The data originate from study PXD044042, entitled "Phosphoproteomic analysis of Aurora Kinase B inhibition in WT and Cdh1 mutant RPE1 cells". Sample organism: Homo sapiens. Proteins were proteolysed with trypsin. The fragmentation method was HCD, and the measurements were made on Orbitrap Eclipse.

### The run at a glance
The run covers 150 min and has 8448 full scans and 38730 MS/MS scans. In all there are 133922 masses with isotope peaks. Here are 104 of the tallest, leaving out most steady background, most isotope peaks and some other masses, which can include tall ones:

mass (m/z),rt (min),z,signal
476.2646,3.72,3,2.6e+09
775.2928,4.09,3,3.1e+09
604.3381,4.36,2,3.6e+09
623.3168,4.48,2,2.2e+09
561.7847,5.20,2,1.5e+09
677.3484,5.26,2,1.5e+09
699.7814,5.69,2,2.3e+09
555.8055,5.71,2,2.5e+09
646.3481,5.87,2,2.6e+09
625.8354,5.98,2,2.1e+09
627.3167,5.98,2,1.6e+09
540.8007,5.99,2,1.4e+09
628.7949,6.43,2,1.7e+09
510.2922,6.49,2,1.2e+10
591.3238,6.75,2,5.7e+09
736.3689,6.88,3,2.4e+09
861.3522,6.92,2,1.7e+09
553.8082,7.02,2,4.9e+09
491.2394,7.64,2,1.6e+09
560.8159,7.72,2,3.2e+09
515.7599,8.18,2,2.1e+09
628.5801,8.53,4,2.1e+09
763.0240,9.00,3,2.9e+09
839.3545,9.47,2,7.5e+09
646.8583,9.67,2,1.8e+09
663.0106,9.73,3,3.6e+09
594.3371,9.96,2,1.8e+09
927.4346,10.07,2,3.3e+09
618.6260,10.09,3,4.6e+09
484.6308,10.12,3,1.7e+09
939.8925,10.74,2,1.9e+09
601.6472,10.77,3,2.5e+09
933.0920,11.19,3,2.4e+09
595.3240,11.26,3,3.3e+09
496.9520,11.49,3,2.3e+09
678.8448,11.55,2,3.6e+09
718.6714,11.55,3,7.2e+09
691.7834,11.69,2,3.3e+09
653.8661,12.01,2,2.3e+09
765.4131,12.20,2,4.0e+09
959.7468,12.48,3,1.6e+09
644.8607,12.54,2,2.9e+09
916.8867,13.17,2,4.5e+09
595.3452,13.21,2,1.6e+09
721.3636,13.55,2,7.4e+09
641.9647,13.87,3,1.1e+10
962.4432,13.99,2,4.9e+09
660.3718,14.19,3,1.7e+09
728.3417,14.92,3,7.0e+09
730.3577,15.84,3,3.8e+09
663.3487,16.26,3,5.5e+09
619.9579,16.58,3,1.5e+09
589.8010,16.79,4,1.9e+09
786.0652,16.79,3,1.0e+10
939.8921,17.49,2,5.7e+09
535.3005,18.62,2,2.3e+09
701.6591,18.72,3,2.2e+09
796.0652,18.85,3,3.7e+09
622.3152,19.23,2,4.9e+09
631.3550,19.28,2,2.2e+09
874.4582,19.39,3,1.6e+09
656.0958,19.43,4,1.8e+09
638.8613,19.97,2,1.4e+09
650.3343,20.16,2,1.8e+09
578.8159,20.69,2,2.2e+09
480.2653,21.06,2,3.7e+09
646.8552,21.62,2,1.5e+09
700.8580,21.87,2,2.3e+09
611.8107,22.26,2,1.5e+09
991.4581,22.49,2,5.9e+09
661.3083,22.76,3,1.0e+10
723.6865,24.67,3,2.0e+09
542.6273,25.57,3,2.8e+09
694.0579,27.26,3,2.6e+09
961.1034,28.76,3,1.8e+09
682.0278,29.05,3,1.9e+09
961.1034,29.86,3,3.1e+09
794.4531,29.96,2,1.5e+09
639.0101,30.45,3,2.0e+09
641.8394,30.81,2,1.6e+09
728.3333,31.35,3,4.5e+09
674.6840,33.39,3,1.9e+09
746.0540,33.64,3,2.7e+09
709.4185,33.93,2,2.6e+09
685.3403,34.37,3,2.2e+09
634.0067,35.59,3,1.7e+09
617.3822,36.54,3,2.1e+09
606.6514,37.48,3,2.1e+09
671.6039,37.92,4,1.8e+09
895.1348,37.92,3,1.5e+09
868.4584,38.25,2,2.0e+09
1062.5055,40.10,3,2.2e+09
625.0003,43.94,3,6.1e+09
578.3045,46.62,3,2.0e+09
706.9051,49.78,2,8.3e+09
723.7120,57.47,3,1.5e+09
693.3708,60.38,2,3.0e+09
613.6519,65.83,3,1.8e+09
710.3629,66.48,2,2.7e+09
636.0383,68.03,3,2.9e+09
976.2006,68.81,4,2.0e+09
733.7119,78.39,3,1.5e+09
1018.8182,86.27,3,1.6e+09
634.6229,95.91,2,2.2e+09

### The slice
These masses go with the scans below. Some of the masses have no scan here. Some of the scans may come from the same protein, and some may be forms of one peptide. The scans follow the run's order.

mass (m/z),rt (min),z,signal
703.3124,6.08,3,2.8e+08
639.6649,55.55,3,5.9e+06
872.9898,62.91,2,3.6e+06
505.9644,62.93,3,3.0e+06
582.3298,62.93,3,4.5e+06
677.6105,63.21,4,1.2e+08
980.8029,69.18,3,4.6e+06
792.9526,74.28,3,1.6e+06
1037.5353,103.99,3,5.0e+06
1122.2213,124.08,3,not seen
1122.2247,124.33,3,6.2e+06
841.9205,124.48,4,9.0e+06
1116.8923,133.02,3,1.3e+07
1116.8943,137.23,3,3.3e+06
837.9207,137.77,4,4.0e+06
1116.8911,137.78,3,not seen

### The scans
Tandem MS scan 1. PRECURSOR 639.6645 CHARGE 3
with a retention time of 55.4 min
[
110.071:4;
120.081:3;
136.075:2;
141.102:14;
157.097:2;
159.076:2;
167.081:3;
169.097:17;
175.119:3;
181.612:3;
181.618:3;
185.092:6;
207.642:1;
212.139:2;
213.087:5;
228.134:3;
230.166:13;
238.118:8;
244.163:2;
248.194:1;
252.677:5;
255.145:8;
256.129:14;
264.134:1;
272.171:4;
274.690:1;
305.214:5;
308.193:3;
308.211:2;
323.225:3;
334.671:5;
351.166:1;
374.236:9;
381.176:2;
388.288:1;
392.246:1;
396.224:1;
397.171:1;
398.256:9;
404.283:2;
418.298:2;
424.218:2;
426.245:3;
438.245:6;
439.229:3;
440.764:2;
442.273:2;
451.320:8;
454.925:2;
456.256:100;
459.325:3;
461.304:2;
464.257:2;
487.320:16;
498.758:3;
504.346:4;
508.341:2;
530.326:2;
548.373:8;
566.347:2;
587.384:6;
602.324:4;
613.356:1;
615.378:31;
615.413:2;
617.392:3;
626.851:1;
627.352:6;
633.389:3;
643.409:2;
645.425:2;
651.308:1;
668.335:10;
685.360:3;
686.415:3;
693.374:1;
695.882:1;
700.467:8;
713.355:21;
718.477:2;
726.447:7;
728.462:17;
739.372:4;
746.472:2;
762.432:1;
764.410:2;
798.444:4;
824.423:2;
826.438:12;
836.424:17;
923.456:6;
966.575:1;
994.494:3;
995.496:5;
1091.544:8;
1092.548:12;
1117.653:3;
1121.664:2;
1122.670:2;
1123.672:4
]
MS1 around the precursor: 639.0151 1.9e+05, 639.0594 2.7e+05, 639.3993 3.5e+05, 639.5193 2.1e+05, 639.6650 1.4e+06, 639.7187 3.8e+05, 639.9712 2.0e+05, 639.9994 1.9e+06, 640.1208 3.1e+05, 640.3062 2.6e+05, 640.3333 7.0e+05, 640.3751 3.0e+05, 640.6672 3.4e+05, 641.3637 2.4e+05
Ranking:
- (+304.21)-S(+79.97)LQLPASPAPDPSPR 99%
From: Pleckstrin homology domain-containing family A member 6 (PLEKHA6, Q9Y2H5)
Ion assignments:
141.102	internal-PA-CO
157.097	internal-SP-CO
159.076	internal-AS
167.081	internal-SP-H2O
169.097	internal-PA
175.119	y1
185.092	internal-SP
213.087	internal-PD
238.118	internal-PAS-H2O
255.145	y2-NH3
256.129	internal-PAS
272.171	y2
305.214	tag ion
334.671	y6^2
381.176	internal-PAPD
397.171	internal-PDPS
424.218	internal-PASPA
438.245	y4-H2O
439.229	y4-NH3
456.256	y4
487.320	b2-H3PO4
615.378	b3-H3PO4
651.308	y6-NH3
668.335	y6
685.360	a3
713.355	b3
728.462	b4-H3PO4
739.372	y7
798.444	a4
826.438	b4
836.424	y8
923.456	y9
994.494	y10
1091.544	y11

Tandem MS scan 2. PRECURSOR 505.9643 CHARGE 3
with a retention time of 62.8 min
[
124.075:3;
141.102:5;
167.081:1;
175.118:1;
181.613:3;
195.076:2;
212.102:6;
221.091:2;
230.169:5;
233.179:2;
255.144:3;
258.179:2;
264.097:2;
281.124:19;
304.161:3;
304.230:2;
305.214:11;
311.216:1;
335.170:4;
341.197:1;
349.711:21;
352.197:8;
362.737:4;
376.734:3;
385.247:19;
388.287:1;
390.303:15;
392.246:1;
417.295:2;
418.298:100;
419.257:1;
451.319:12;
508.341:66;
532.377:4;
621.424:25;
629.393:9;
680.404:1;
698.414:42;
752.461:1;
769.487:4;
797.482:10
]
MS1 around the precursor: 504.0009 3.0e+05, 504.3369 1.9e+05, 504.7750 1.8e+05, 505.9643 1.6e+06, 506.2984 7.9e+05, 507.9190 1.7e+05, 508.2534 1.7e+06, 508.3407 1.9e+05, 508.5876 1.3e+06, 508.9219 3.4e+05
Ranking:
- (+304.21)-LPNS(+79.97)VLGK(+304.21) 99%
From: EH domain-containing protein 3 (EHD3, Q9NZN3) (or a close relative)
Ion assignments:
212.102	internal-PN
305.214	tag ion
311.216	y3^2
390.303	a1
418.298	b1
451.319	y1
508.341	y2
621.424	y3
629.393	b3
698.414	b4-H3PO4
797.482	b5-H3PO4

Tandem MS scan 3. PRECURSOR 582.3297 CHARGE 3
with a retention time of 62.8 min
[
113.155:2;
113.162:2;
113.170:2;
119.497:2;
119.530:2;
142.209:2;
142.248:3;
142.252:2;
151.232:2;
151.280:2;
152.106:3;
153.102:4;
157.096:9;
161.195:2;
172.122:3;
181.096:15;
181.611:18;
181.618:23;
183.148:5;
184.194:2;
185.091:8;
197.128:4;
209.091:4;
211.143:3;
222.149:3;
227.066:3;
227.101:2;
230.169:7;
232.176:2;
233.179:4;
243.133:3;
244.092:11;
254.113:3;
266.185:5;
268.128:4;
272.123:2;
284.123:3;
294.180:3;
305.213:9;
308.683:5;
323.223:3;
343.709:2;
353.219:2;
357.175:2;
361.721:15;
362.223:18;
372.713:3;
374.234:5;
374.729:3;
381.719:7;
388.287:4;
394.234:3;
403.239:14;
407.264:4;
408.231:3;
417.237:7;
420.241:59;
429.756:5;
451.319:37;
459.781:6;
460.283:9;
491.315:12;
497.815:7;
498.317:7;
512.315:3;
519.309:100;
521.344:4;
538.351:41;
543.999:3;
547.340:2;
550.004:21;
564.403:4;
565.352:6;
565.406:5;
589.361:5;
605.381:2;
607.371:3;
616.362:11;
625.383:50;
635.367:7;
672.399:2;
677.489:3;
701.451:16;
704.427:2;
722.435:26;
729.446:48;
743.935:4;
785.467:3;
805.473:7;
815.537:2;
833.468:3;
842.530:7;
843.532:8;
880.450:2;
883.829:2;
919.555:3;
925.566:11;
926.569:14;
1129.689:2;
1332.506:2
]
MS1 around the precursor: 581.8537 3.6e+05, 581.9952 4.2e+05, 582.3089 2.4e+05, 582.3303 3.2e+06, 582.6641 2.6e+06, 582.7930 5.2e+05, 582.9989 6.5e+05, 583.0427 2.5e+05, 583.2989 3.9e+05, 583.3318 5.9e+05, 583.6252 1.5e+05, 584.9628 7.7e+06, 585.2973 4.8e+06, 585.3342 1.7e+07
Ranking:
- (+304.21)-DVPLLT(+79.97)PSSK(+304.21) 99%
From: Protein C-ets-1 (ETS1, P14921)
Ion assignments:
157.096	internal-PS-CO
183.148	internal-PL-CO
185.091	internal-PS
197.128	internal-VP
211.143	internal-PL
254.113	internal-PSS-H2O
272.123	internal-PSS
305.213	tag ion
361.721	y4^2
403.239	y5-H3PO4^2
420.241	b1
451.319	y1
459.781	y6-H3PO4^2
491.315	a2
519.309	b2
538.351	y2
607.371	y3-H2O
616.362	b3
625.383	y3
701.451	a4
704.427	y4-H2O
722.435	y4
729.446	b4
805.473	y5-H3PO4
842.530	b5
925.566	b6-H3PO4

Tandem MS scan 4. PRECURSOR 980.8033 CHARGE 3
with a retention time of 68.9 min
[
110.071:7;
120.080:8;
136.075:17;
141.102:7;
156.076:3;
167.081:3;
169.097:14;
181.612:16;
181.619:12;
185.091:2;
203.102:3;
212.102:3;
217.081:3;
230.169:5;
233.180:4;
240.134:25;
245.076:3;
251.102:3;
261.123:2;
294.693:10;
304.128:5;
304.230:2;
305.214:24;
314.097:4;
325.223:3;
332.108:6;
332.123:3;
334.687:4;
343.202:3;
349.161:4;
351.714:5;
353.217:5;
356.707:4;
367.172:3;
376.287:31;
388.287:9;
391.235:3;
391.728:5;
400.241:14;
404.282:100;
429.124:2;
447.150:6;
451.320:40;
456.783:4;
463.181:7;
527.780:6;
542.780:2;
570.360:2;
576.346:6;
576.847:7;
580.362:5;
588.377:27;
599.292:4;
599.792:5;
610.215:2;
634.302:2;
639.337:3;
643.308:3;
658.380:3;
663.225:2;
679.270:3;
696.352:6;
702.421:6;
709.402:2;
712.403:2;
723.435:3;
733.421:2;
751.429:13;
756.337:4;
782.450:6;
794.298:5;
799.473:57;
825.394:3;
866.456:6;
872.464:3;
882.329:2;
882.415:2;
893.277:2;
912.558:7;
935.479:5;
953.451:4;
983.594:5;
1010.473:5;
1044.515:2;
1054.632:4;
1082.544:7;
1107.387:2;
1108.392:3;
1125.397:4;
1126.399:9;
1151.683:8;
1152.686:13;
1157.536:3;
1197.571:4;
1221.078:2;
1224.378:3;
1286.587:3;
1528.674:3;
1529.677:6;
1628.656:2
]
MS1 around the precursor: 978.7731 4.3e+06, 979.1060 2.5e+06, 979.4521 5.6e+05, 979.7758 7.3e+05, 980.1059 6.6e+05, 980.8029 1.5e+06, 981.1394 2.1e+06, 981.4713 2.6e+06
Ranking:
- (+304.21)-VPSYDS(+79.97)FDSEDYPAALPNHK(+304.21) 98%
From: Protein C-ets-1 (ETS1, P14921)
Ion assignments:
110.071	imm(H)
120.080	imm(F)
136.075	imm(Y)
141.102	internal-PA-CO
167.081	internal-PS-H2O
169.097	internal-PA
185.091	internal-PS
212.102	internal-PN
217.081	internal-SE
240.134	internal-PAA
245.076	internal-ED
251.102	internal-SY
261.123	internal-YP
294.693	y2^2
305.214	tag ion
314.097	internal-DSE-H2O
332.108	internal-DSE
343.202	y3-NH3^2
349.161	internal-PNH
351.714	y3^2
353.217	internal-PAAL
376.287	a1
391.728	y4-NH3^2
400.241	y4^2
404.282	b1
451.320	y1
456.783	y5^2
463.181	internal-PSYD
570.360	b3-H2O
576.346	y8^2
576.847	y8^2 M+1
702.421	y3
723.435	a4
733.421	b4-H2O
751.429	b4
782.450	y4-NH3
799.473	y4
866.456	b5
912.558	y5
935.479	b6-H3PO4
983.594	y6
1054.632	y7
1082.544	b7-H3PO4
1151.683	y8
1197.571	b8-H3PO4
1528.674	b11-H3PO4
1529.677	b11-H3PO4 M+1

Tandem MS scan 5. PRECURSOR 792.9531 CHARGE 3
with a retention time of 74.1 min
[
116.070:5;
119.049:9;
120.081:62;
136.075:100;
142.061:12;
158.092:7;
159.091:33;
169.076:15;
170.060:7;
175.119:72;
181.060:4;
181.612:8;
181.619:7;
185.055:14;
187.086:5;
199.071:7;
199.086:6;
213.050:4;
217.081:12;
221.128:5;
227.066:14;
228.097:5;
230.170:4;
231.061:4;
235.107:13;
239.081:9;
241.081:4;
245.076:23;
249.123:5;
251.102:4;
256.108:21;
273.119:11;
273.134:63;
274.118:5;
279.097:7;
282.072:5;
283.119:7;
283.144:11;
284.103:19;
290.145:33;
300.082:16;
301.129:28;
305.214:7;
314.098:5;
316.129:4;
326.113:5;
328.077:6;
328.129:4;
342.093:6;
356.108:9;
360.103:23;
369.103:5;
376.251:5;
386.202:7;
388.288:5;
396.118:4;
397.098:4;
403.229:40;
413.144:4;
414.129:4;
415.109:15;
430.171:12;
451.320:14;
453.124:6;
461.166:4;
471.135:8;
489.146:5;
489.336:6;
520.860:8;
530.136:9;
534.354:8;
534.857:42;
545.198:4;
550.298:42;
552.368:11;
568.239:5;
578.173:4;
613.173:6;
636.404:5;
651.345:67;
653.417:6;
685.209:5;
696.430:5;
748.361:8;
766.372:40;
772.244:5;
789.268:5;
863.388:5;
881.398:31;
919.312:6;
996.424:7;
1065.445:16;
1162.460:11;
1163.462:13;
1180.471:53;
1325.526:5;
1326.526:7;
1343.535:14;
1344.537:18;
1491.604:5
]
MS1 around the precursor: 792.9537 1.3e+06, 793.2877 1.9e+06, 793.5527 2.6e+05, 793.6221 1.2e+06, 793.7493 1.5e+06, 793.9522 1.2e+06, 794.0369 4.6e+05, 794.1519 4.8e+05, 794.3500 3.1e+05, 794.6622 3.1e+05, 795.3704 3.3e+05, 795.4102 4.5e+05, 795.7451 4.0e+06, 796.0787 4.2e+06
Ranking: no confident match

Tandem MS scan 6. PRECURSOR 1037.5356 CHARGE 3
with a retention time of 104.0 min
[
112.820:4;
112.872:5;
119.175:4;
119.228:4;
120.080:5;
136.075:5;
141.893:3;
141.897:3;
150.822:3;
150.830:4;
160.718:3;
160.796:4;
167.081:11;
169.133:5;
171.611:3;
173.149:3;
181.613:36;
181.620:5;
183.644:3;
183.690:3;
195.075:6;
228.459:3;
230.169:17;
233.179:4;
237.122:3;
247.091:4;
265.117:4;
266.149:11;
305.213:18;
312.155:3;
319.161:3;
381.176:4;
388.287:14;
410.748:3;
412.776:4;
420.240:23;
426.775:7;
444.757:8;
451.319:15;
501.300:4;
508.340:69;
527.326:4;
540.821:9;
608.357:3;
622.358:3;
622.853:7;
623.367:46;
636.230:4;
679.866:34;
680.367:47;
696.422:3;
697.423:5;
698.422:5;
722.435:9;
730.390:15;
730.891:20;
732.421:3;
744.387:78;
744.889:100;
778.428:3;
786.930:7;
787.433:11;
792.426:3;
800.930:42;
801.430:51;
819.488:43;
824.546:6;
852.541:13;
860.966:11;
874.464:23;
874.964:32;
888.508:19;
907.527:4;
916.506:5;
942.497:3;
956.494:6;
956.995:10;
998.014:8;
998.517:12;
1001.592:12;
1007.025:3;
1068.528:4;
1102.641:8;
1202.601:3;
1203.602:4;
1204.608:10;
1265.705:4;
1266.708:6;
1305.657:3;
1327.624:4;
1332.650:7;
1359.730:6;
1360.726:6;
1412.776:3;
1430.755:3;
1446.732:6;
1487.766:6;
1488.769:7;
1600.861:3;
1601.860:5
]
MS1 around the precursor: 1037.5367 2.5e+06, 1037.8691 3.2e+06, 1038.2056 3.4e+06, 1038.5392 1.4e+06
Ranking:
- (+304.21)-DK(+304.21)PMYDEIFYTLS(+79.97)PVDGK(+304.21) 99%
From: EH domain-containing protein 3 (EHD3, Q9NZN3)
Ion assignments:
120.080	imm(F)
136.075	imm(Y)
237.122	internal-YT-CO
265.117	internal-YT
305.213	tag ion
312.155	internal-PVD
420.240	b1
426.775	b2^2
444.757	y6-H3PO4^2
451.319	y1
501.300	y7-H3PO4^2
508.340	y2
540.821	b4^2
622.358	b5^2
623.367	y3
636.230	internal-PMYDE
679.866	b6^2
680.367	b6^2 M+1
722.435	y4
744.387	b7^2
744.889	b7^2 M+1
800.930	b8^2
801.430	b8^2 M+1
819.488	y5
824.546	a2
852.541	b2
874.464	b9^2
874.964	b9^2 M+1
888.508	y6-H3PO4
998.014	b11-NH3^2
998.517	b11-NH3^2 M+1
1001.592	y7-H3PO4
1102.641	y8-H3PO4
1265.705	y9-H3PO4
1266.708	y9-H3PO4 M+1
1412.776	y10-H3PO4
1487.766	b7
1488.769	b7 M+1
1600.861	b8
1601.860	b8 M+1

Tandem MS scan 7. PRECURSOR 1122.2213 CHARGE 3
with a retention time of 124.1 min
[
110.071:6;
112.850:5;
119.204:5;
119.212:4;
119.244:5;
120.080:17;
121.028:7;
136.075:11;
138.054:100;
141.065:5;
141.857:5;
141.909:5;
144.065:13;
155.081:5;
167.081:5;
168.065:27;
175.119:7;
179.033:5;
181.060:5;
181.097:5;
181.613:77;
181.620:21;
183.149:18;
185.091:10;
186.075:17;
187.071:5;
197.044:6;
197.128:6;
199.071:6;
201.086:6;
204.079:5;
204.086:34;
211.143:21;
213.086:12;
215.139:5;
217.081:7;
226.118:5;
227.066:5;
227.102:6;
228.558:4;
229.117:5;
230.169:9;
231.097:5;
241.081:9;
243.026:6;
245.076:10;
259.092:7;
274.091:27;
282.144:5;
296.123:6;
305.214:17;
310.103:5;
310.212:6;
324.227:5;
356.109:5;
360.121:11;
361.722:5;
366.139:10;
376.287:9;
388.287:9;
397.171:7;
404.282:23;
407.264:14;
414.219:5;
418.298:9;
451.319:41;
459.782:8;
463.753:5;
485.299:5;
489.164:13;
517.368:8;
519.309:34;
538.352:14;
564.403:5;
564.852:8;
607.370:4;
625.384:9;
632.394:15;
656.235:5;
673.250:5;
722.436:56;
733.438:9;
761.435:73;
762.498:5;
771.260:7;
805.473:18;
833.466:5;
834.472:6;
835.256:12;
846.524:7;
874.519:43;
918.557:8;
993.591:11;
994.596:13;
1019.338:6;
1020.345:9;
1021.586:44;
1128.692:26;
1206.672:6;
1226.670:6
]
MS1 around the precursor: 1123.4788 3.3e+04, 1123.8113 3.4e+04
Against scan 3, this peptide measures about 1619.67 Da heavier. Shared peaks include that scan's y1, y2, y3, y4 and y4^2.
Ranking:
- (+304.21)-VDLELFPSPDM(+15.99)EC(+57.02)ADVPLLT(+79.97)PSSK(+304.21) 99%
From: Protein C-ets-1 (ETS1, P14921)
Ion assignments:
120.080	imm(F)
282.144	internal-PSP
305.214	tag ion
310.212	internal-VPL
324.227	internal-PLL
360.121	internal-PDM(+15.99)
361.722	y4^2
376.287	a1
397.171	internal-PSPD
404.282	b1
451.319	y1
459.782	y6-H3PO4^2
489.164	internal-PDM(+15.99)E
519.309	b2
538.352	y2
564.852	y8-H3PO4^2
607.370	y3-H2O
625.384	y3
632.394	b3
673.250	internal-PSPDM(+15.99)E
722.436	y4
733.438	a4
761.435	b4
805.473	y5-H3PO4
846.524	a5
874.519	b5
918.557	y6-H3PO4
993.591	a6
994.596	a6 M+1
1021.586	b6
1128.692	y8-H3PO4
1226.670	y8

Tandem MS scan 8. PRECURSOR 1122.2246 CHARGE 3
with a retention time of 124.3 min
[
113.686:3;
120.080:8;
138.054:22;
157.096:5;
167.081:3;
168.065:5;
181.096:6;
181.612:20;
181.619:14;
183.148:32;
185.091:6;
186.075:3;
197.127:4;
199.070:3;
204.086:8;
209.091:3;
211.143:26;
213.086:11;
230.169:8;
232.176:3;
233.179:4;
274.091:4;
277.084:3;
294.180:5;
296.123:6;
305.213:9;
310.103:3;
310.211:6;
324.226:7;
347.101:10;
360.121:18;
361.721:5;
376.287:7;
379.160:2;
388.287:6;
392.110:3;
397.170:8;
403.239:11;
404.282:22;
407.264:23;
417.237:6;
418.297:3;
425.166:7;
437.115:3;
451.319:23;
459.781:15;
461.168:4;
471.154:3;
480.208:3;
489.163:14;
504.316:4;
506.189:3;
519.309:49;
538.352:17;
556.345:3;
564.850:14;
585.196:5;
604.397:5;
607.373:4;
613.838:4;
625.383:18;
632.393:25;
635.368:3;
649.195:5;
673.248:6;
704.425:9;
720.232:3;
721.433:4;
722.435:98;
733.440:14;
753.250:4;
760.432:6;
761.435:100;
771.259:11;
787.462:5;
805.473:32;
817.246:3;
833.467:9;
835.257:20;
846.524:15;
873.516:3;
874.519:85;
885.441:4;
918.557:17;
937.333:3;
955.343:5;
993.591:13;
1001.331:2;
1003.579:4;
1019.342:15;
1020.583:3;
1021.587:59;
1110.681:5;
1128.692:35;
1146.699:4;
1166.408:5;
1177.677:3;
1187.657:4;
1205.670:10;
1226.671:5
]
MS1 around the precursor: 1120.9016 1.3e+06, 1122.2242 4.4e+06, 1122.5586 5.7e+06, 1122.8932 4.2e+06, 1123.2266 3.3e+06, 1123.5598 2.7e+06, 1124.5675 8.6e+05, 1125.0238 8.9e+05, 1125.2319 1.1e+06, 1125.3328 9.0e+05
Same precursor as scan 7 and at about the same time. The peaks in common include scan 7's b5, b6, y1, y2, y3, y4, y4^2 and y8.
Ranking:
- (+304.21)-VDLELFPSPDM(+15.99)EC(+57.02)ADVPLLT(+79.97)PSSK(+304.21) 99%
From: Protein C-ets-1 (ETS1, P14921)
Ion assignments:
120.080	imm(F)
157.096	internal-PS-CO
167.081	internal-PS-H2O
183.148	internal-PL-CO
185.091	internal-PS
197.127	internal-VP
211.143	internal-PL
213.086	internal-PD
277.084	internal-M(+15.99)E
305.213	tag ion
310.211	internal-VPL
324.226	internal-PLL
347.101	internal-C(+57.02)AD
360.121	internal-PDM(+15.99)
361.721	y4^2
376.287	a1
392.110	internal-DM(+15.99)E
397.170	internal-PSPD
403.239	y5-H3PO4^2
404.282	b1
437.115	internal-M(+15.99)EC(+57.02)
451.319	y1
459.781	y6-H3PO4^2
489.163	internal-PDM(+15.99)E
519.309	b2
538.352	y2
564.850	y8-H3PO4^2
604.397	a3
607.373	y3-H2O
613.838	y8^2
625.383	y3
632.393	b3
649.195	internal-PDM(+15.99)EC(+57.02)
673.248	internal-PSPDM(+15.99)E
704.425	y4-H2O
720.232	internal-PDM(+15.99)EC(+57.02)A
722.435	y4
733.440	a4
761.435	b4
805.473	y5-H3PO4
846.524	a5
874.519	b5
885.441	y5-H2O
918.557	y6-H3PO4
993.591	a6
1003.579	b6-H2O
1021.587	b6
1128.692	y8-H3PO4
1177.677	a8
1187.657	b8-H2O
1205.670	b8
1226.671	y8

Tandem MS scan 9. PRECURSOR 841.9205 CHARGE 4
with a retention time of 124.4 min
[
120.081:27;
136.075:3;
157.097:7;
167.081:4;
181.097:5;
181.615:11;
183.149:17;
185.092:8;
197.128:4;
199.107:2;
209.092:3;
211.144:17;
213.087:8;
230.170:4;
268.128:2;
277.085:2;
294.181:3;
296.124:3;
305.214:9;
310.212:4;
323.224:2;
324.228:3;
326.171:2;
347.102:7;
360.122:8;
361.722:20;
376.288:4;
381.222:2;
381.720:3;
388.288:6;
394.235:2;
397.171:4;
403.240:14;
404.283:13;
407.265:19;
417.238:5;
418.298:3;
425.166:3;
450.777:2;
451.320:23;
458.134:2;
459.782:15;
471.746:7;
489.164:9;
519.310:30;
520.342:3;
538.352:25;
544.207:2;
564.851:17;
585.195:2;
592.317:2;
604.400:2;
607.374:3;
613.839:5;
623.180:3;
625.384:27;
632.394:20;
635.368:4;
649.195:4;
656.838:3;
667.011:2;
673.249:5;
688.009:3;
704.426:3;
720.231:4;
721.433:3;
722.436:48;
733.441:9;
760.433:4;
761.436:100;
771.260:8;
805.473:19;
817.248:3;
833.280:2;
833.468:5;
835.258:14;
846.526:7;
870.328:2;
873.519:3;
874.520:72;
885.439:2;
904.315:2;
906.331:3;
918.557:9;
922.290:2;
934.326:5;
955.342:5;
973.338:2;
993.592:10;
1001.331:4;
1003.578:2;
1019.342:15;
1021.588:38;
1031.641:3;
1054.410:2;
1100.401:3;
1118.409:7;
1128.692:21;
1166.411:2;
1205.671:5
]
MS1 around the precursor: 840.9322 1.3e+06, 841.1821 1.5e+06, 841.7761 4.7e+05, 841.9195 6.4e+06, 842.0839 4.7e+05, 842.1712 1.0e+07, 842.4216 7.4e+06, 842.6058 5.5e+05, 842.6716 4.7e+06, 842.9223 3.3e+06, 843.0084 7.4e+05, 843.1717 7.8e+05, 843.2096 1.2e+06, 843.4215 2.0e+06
The same neutral mass as scan 8, in a different charge state and at about the same time. Shared peaks include that scan's b6, b8, y1, y2, y3, y4, y4^2 and y8^2.
Ranking:
- (+304.21)-VDLELFPSPDM(+15.99)EC(+57.02)ADVPLLT(+79.97)PSSK(+304.21) 99%
From: Protein C-ets-1 (ETS1, P14921)
Ion assignments:
120.081	imm(F)
157.097	internal-PS-CO
167.081	internal-PS-H2O
183.149	internal-PL-CO
185.092	internal-PS
197.128	internal-VP
211.144	internal-PL
213.087	internal-PD
277.085	internal-M(+15.99)E
305.214	tag ion
310.212	internal-VPL
324.228	internal-PLL
347.102	internal-C(+57.02)AD
360.122	internal-PDM(+15.99)
361.722	y4^2
376.288	a1
397.171	internal-PSPD
403.240	y5-H3PO4^2
404.283	b1
451.320	y1
459.782	y6-H3PO4^2
489.164	internal-PDM(+15.99)E
519.310	b2
520.342	y2-H2O
538.352	y2
544.207	internal-PSPDM(+15.99)
564.851	y8-H3PO4^2
604.400	a3
607.374	y3-H2O
613.839	y8^2
625.384	y3
632.394	b3
649.195	internal-PDM(+15.99)EC(+57.02)
673.249	internal-PSPDM(+15.99)E
704.426	y4-H2O
720.231	internal-PDM(+15.99)EC(+57.02)A
722.436	y4
733.441	a4
761.436	b4
805.473	y5-H3PO4
846.526	a5
874.520	b5
885.439	y5-H2O
918.557	y6-H3PO4
993.592	a6
1003.578	b6-H2O
1021.588	b6
1031.641	y7-H3PO4
1128.692	y8-H3PO4
1205.671	b8

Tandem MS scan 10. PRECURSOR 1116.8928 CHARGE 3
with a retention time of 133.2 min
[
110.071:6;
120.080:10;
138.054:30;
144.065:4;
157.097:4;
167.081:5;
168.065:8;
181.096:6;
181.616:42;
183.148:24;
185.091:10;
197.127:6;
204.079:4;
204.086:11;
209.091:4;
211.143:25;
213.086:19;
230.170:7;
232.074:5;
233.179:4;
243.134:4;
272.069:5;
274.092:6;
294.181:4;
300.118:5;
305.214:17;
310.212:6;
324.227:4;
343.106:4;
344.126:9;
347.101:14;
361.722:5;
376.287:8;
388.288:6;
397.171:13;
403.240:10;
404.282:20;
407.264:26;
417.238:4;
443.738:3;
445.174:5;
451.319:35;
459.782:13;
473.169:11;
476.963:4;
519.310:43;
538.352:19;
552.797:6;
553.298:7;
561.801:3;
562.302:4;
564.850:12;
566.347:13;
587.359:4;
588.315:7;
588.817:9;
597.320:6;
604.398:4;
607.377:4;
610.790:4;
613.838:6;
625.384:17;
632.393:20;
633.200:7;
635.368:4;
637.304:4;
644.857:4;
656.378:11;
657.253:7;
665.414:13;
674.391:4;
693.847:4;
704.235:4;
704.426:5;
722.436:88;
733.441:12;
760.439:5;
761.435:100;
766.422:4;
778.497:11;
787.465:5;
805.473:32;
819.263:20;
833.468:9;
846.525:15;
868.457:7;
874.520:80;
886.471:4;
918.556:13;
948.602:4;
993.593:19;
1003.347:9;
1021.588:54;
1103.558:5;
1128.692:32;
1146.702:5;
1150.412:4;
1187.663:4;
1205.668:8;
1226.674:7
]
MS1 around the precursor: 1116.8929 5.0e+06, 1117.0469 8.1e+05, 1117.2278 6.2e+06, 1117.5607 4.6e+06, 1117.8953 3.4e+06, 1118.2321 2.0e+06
Compared with scan 7, this peptide measures about 15.99 Da lighter. Recurring here: scan 7's b5, b6, y1, y2, y3, y4, y4^2 and y8.
Ranking:
- (+304.21)-VDLELFPSPDMEC(+57.02)ADVPLLT(+79.97)PSSK(+304.21) 99%
From: Protein C-ets-1 (ETS1, P14921)
Ion assignments:
120.080	imm(F)
157.097	internal-PS-CO
167.081	internal-PS-H2O
183.148	internal-PL-CO
185.091	internal-PS
197.127	internal-VP
204.079	internal-C(+57.02)A-CO
211.143	internal-PL
213.086	internal-PD
232.074	internal-C(+57.02)A
243.134	internal-LE
300.118	internal-SPD
305.214	tag ion
310.212	internal-VPL
324.227	internal-PLL
344.126	internal-PDM
347.101	internal-C(+57.02)AD
361.722	y4^2
376.287	a1
397.171	internal-PSPD
403.240	y5-H3PO4^2
404.282	b1
451.319	y1
459.782	y6-H3PO4^2
473.169	internal-PDME
519.310	b2
538.352	y2
564.850	y8-H3PO4^2
604.398	a3
607.377	y3-H2O
613.838	y8^2
625.384	y3
632.393	b3
633.200	internal-PDMEC(+57.02)
657.253	internal-PSPDME
704.235	internal-PDMEC(+57.02)A
704.426	y4-H2O
722.436	y4
733.441	a4
761.435	b4
805.473	y5-H3PO4
846.525	a5
874.520	b5
918.556	y6-H3PO4
993.593	a6
1021.588	b6
1128.692	y8-H3PO4
1187.663	b8-H2O
1205.668	b8
1226.674	y8

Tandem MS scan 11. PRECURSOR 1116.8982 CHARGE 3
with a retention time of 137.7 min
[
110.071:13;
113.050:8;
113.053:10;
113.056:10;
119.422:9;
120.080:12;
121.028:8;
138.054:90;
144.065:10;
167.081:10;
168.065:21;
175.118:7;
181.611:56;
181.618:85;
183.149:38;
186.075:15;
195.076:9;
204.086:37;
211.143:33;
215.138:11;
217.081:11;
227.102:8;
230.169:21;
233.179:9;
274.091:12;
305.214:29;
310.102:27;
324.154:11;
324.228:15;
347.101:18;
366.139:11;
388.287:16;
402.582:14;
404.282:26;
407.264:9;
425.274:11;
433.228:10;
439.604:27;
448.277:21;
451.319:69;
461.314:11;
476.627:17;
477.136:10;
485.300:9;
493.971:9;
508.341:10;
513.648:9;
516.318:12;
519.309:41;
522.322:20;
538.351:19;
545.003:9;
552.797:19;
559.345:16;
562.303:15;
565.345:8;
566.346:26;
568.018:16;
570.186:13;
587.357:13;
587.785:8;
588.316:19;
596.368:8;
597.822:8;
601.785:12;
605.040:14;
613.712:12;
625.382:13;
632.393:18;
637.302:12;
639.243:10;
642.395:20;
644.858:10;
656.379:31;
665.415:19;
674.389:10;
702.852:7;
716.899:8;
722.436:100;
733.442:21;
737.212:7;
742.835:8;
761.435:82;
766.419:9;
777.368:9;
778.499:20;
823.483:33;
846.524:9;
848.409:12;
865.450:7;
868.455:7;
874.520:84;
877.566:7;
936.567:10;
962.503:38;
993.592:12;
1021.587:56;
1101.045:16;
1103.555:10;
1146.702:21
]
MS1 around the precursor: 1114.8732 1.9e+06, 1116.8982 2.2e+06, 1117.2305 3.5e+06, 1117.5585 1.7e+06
The same precursor as scan 10, but 4 min later. A modification may sit on another residue here, which would move the fragments between the two sites. Recurring here: scan 10's b3, b4, b5, b6, y1, y2, y3 and y4.
Ranking:
- (+304.21)-VDLELFPS(+79.97)PDMEC(+57.02)ADVPLLTPSSK(+304.21) 90%
From: Protein C-ets-1 (ETS1, P14921)
Ion assignments:
120.080	imm(F)
305.214	tag ion
324.228	internal-PLL
347.101	internal-C(+57.02)AD
404.282	b1
425.274	internal-PLLT
451.319	y1
477.136	internal-PS(+79.97)PD
516.318	y7-H2O^2
519.309	b2
538.351	y2
565.345	y8-NH3^2
625.382	y3
632.393	b3
722.436	y4
733.442	a4
761.435	b4
823.483	y5
846.524	a5
874.520	b5
936.567	y6
993.592	a6
1021.587	b6
1146.702	y8

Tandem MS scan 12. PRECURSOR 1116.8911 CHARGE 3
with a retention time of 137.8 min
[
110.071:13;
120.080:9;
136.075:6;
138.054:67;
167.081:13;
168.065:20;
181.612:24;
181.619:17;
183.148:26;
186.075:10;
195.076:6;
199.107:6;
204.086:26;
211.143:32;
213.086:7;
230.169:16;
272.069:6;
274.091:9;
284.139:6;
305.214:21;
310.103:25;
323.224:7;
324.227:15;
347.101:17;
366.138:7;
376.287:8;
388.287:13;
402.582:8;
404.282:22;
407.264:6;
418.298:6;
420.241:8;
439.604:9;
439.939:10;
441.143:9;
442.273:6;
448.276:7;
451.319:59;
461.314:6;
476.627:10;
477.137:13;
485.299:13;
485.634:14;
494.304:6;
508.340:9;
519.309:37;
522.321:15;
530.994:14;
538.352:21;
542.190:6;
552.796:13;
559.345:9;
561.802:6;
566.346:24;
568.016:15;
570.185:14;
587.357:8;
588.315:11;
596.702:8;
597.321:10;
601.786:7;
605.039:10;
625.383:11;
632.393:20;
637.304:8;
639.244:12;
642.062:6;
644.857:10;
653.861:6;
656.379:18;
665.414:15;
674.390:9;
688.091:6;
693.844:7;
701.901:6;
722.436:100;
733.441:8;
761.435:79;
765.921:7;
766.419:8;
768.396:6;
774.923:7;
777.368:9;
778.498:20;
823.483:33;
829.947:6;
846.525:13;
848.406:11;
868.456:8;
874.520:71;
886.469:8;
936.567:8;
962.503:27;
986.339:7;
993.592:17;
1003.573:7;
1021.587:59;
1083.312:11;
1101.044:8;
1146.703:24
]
Same precursor as scan 10, but 5 min later. A modification may sit on another residue here, which would move the fragments between the two sites. The peaks in common include scan 10's b3, b4, b5, b6, y1, y2, y3 and y4.
Ranking:
- (+304.21)-VDLELFPS(+79.97)PDMEC(+57.02)ADVPLLTPSSK(+304.21) 99%
From: Protein C-ets-1 (ETS1, P14921)
Ion assignments:
120.080	imm(F)
305.214	tag ion
324.227	internal-PLL
347.101	internal-C(+57.02)AD
376.287	a1
404.282	b1
451.319	y1
477.137	internal-PS(+79.97)PD
519.309	b2
538.352	y2
625.383	y3
632.393	b3
722.436	y4
733.441	a4
761.435	b4
823.483	y5
846.525	a5
874.520	b5
936.567	y6
993.592	a6
1003.573	b6-H2O
1021.587	b6
1146.703	y8

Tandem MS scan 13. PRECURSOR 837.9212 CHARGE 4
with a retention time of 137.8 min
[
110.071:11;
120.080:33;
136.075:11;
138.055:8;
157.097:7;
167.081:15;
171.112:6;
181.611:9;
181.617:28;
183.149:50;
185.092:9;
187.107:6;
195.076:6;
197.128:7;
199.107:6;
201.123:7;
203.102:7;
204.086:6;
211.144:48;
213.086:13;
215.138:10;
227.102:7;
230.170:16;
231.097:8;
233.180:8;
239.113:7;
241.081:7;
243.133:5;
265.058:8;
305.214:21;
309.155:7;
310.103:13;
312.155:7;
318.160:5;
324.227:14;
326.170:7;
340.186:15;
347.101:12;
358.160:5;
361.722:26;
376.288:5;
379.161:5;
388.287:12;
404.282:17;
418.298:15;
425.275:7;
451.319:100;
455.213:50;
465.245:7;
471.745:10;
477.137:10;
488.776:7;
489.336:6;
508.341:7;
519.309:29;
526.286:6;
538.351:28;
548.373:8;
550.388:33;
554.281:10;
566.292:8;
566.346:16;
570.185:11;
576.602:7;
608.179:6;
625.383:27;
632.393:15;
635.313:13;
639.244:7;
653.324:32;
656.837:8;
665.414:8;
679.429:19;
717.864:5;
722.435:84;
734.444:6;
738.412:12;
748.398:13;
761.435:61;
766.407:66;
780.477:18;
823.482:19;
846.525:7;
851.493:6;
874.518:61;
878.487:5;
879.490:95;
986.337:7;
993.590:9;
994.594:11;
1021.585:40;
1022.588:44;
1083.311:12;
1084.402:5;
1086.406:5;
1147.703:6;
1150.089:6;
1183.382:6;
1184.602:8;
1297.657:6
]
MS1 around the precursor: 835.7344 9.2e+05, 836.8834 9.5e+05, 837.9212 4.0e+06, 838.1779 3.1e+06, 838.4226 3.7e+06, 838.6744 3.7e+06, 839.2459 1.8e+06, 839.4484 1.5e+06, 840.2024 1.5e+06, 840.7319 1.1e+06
The same neutral mass as scan 10, in a different charge state, but 5 min later. A modification may sit on another residue here, which would move the fragments between the two sites. Shared peaks include that scan's b4, b5, b6, y1, y2, y3, y4 and y4^2.
Ranking:
- (+304.21)-VDLELFPS(+79.97)PDMEC(+57.02)ADVPLLTPSSK(+304.21) 90%
From: Protein C-ets-1 (ETS1, P14921)
Ion assignments:
120.080	imm(F)
305.214	tag ion
312.155	internal-DVP
324.227	internal-PLL
347.101	internal-C(+57.02)AD
358.160	internal-DLE
361.722	y4^2
376.288	a1
404.282	b1
425.275	internal-PLLT
451.319	y1
477.137	internal-PS(+79.97)PD
519.309	b2
538.351	y2
608.179	internal-PS(+79.97)PDM
625.383	y3
632.393	b3
722.435	y4
761.435	b4
823.482	y5
846.525	a5
874.518	b5
993.590	a6
994.594	a6 M+1
1021.585	b6
1022.588	b6 M+1

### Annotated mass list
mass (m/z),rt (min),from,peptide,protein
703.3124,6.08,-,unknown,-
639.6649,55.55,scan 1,(+304.21)-S(+79.97)LQLPASPAPDPSPR,PLEKHA6
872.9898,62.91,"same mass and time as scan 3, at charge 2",(+304.21)-DVPLLT(+79.97)PSSK(+304.21),ETS1
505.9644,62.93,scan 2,(+304.21)-LPNS(+79.97)VLGK(+304.21),EHD3 (or a close relative)
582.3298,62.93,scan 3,(+304.21)-DVPLLT(+79.97)PSSK(+304.21),ETS1
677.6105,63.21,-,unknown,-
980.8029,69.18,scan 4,(+304.21)-VPSYDS(+79.97)FDSEDYPAALPNHK(+304.21),ETS1
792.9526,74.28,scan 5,unknown,-
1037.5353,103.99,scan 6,(+304.21)-DK(+304.21)PMYDEIFYTLS(+79.97)PVDGK(+304.21),EHD3
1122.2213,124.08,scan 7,(+304.21)-VDLELFPSPDM(+15.99)EC(+57.02)ADVPLLT(+79.97)PSSK(+304.21),ETS1
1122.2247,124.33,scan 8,(+304.21)-VDLELFPSPDM(+15.99)EC(+57.02)ADVPLLT(+79.97)PSSK(+304.21),ETS1
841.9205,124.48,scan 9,(+304.21)-VDLELFPSPDM(+15.99)EC(+57.02)ADVPLLT(+79.97)PSSK(+304.21),ETS1
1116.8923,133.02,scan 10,(+304.21)-VDLELFPSPDMEC(+57.02)ADVPLLT(+79.97)PSSK(+304.21),ETS1
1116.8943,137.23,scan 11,(+304.21)-VDLELFPS(+79.97)PDMEC(+57.02)ADVPLLTPSSK(+304.21),ETS1
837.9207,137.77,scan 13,(+304.21)-VDLELFPS(+79.97)PDMEC(+57.02)ADVPLLTPSSK(+304.21),ETS1
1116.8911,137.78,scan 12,(+304.21)-VDLELFPS(+79.97)PDMEC(+57.02)ADVPLLTPSSK(+304.21),ETS1

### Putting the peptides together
- Scans 2 and 6: 2 peptides of EH domain-containing protein 3 (EHD3, Q9NZN3). These scans cover residues 444-461 and 476-483 of its 535 residues. 1 of the peptides could also come from a close relative.
- Scans 3, 4, 7, 8, 9, 10, 11, 12 and 13: 3 peptides of Protein C-ets-1 (ETS1, P14921). These scans cover residues 19-42 and 280-299 of its 441 residues.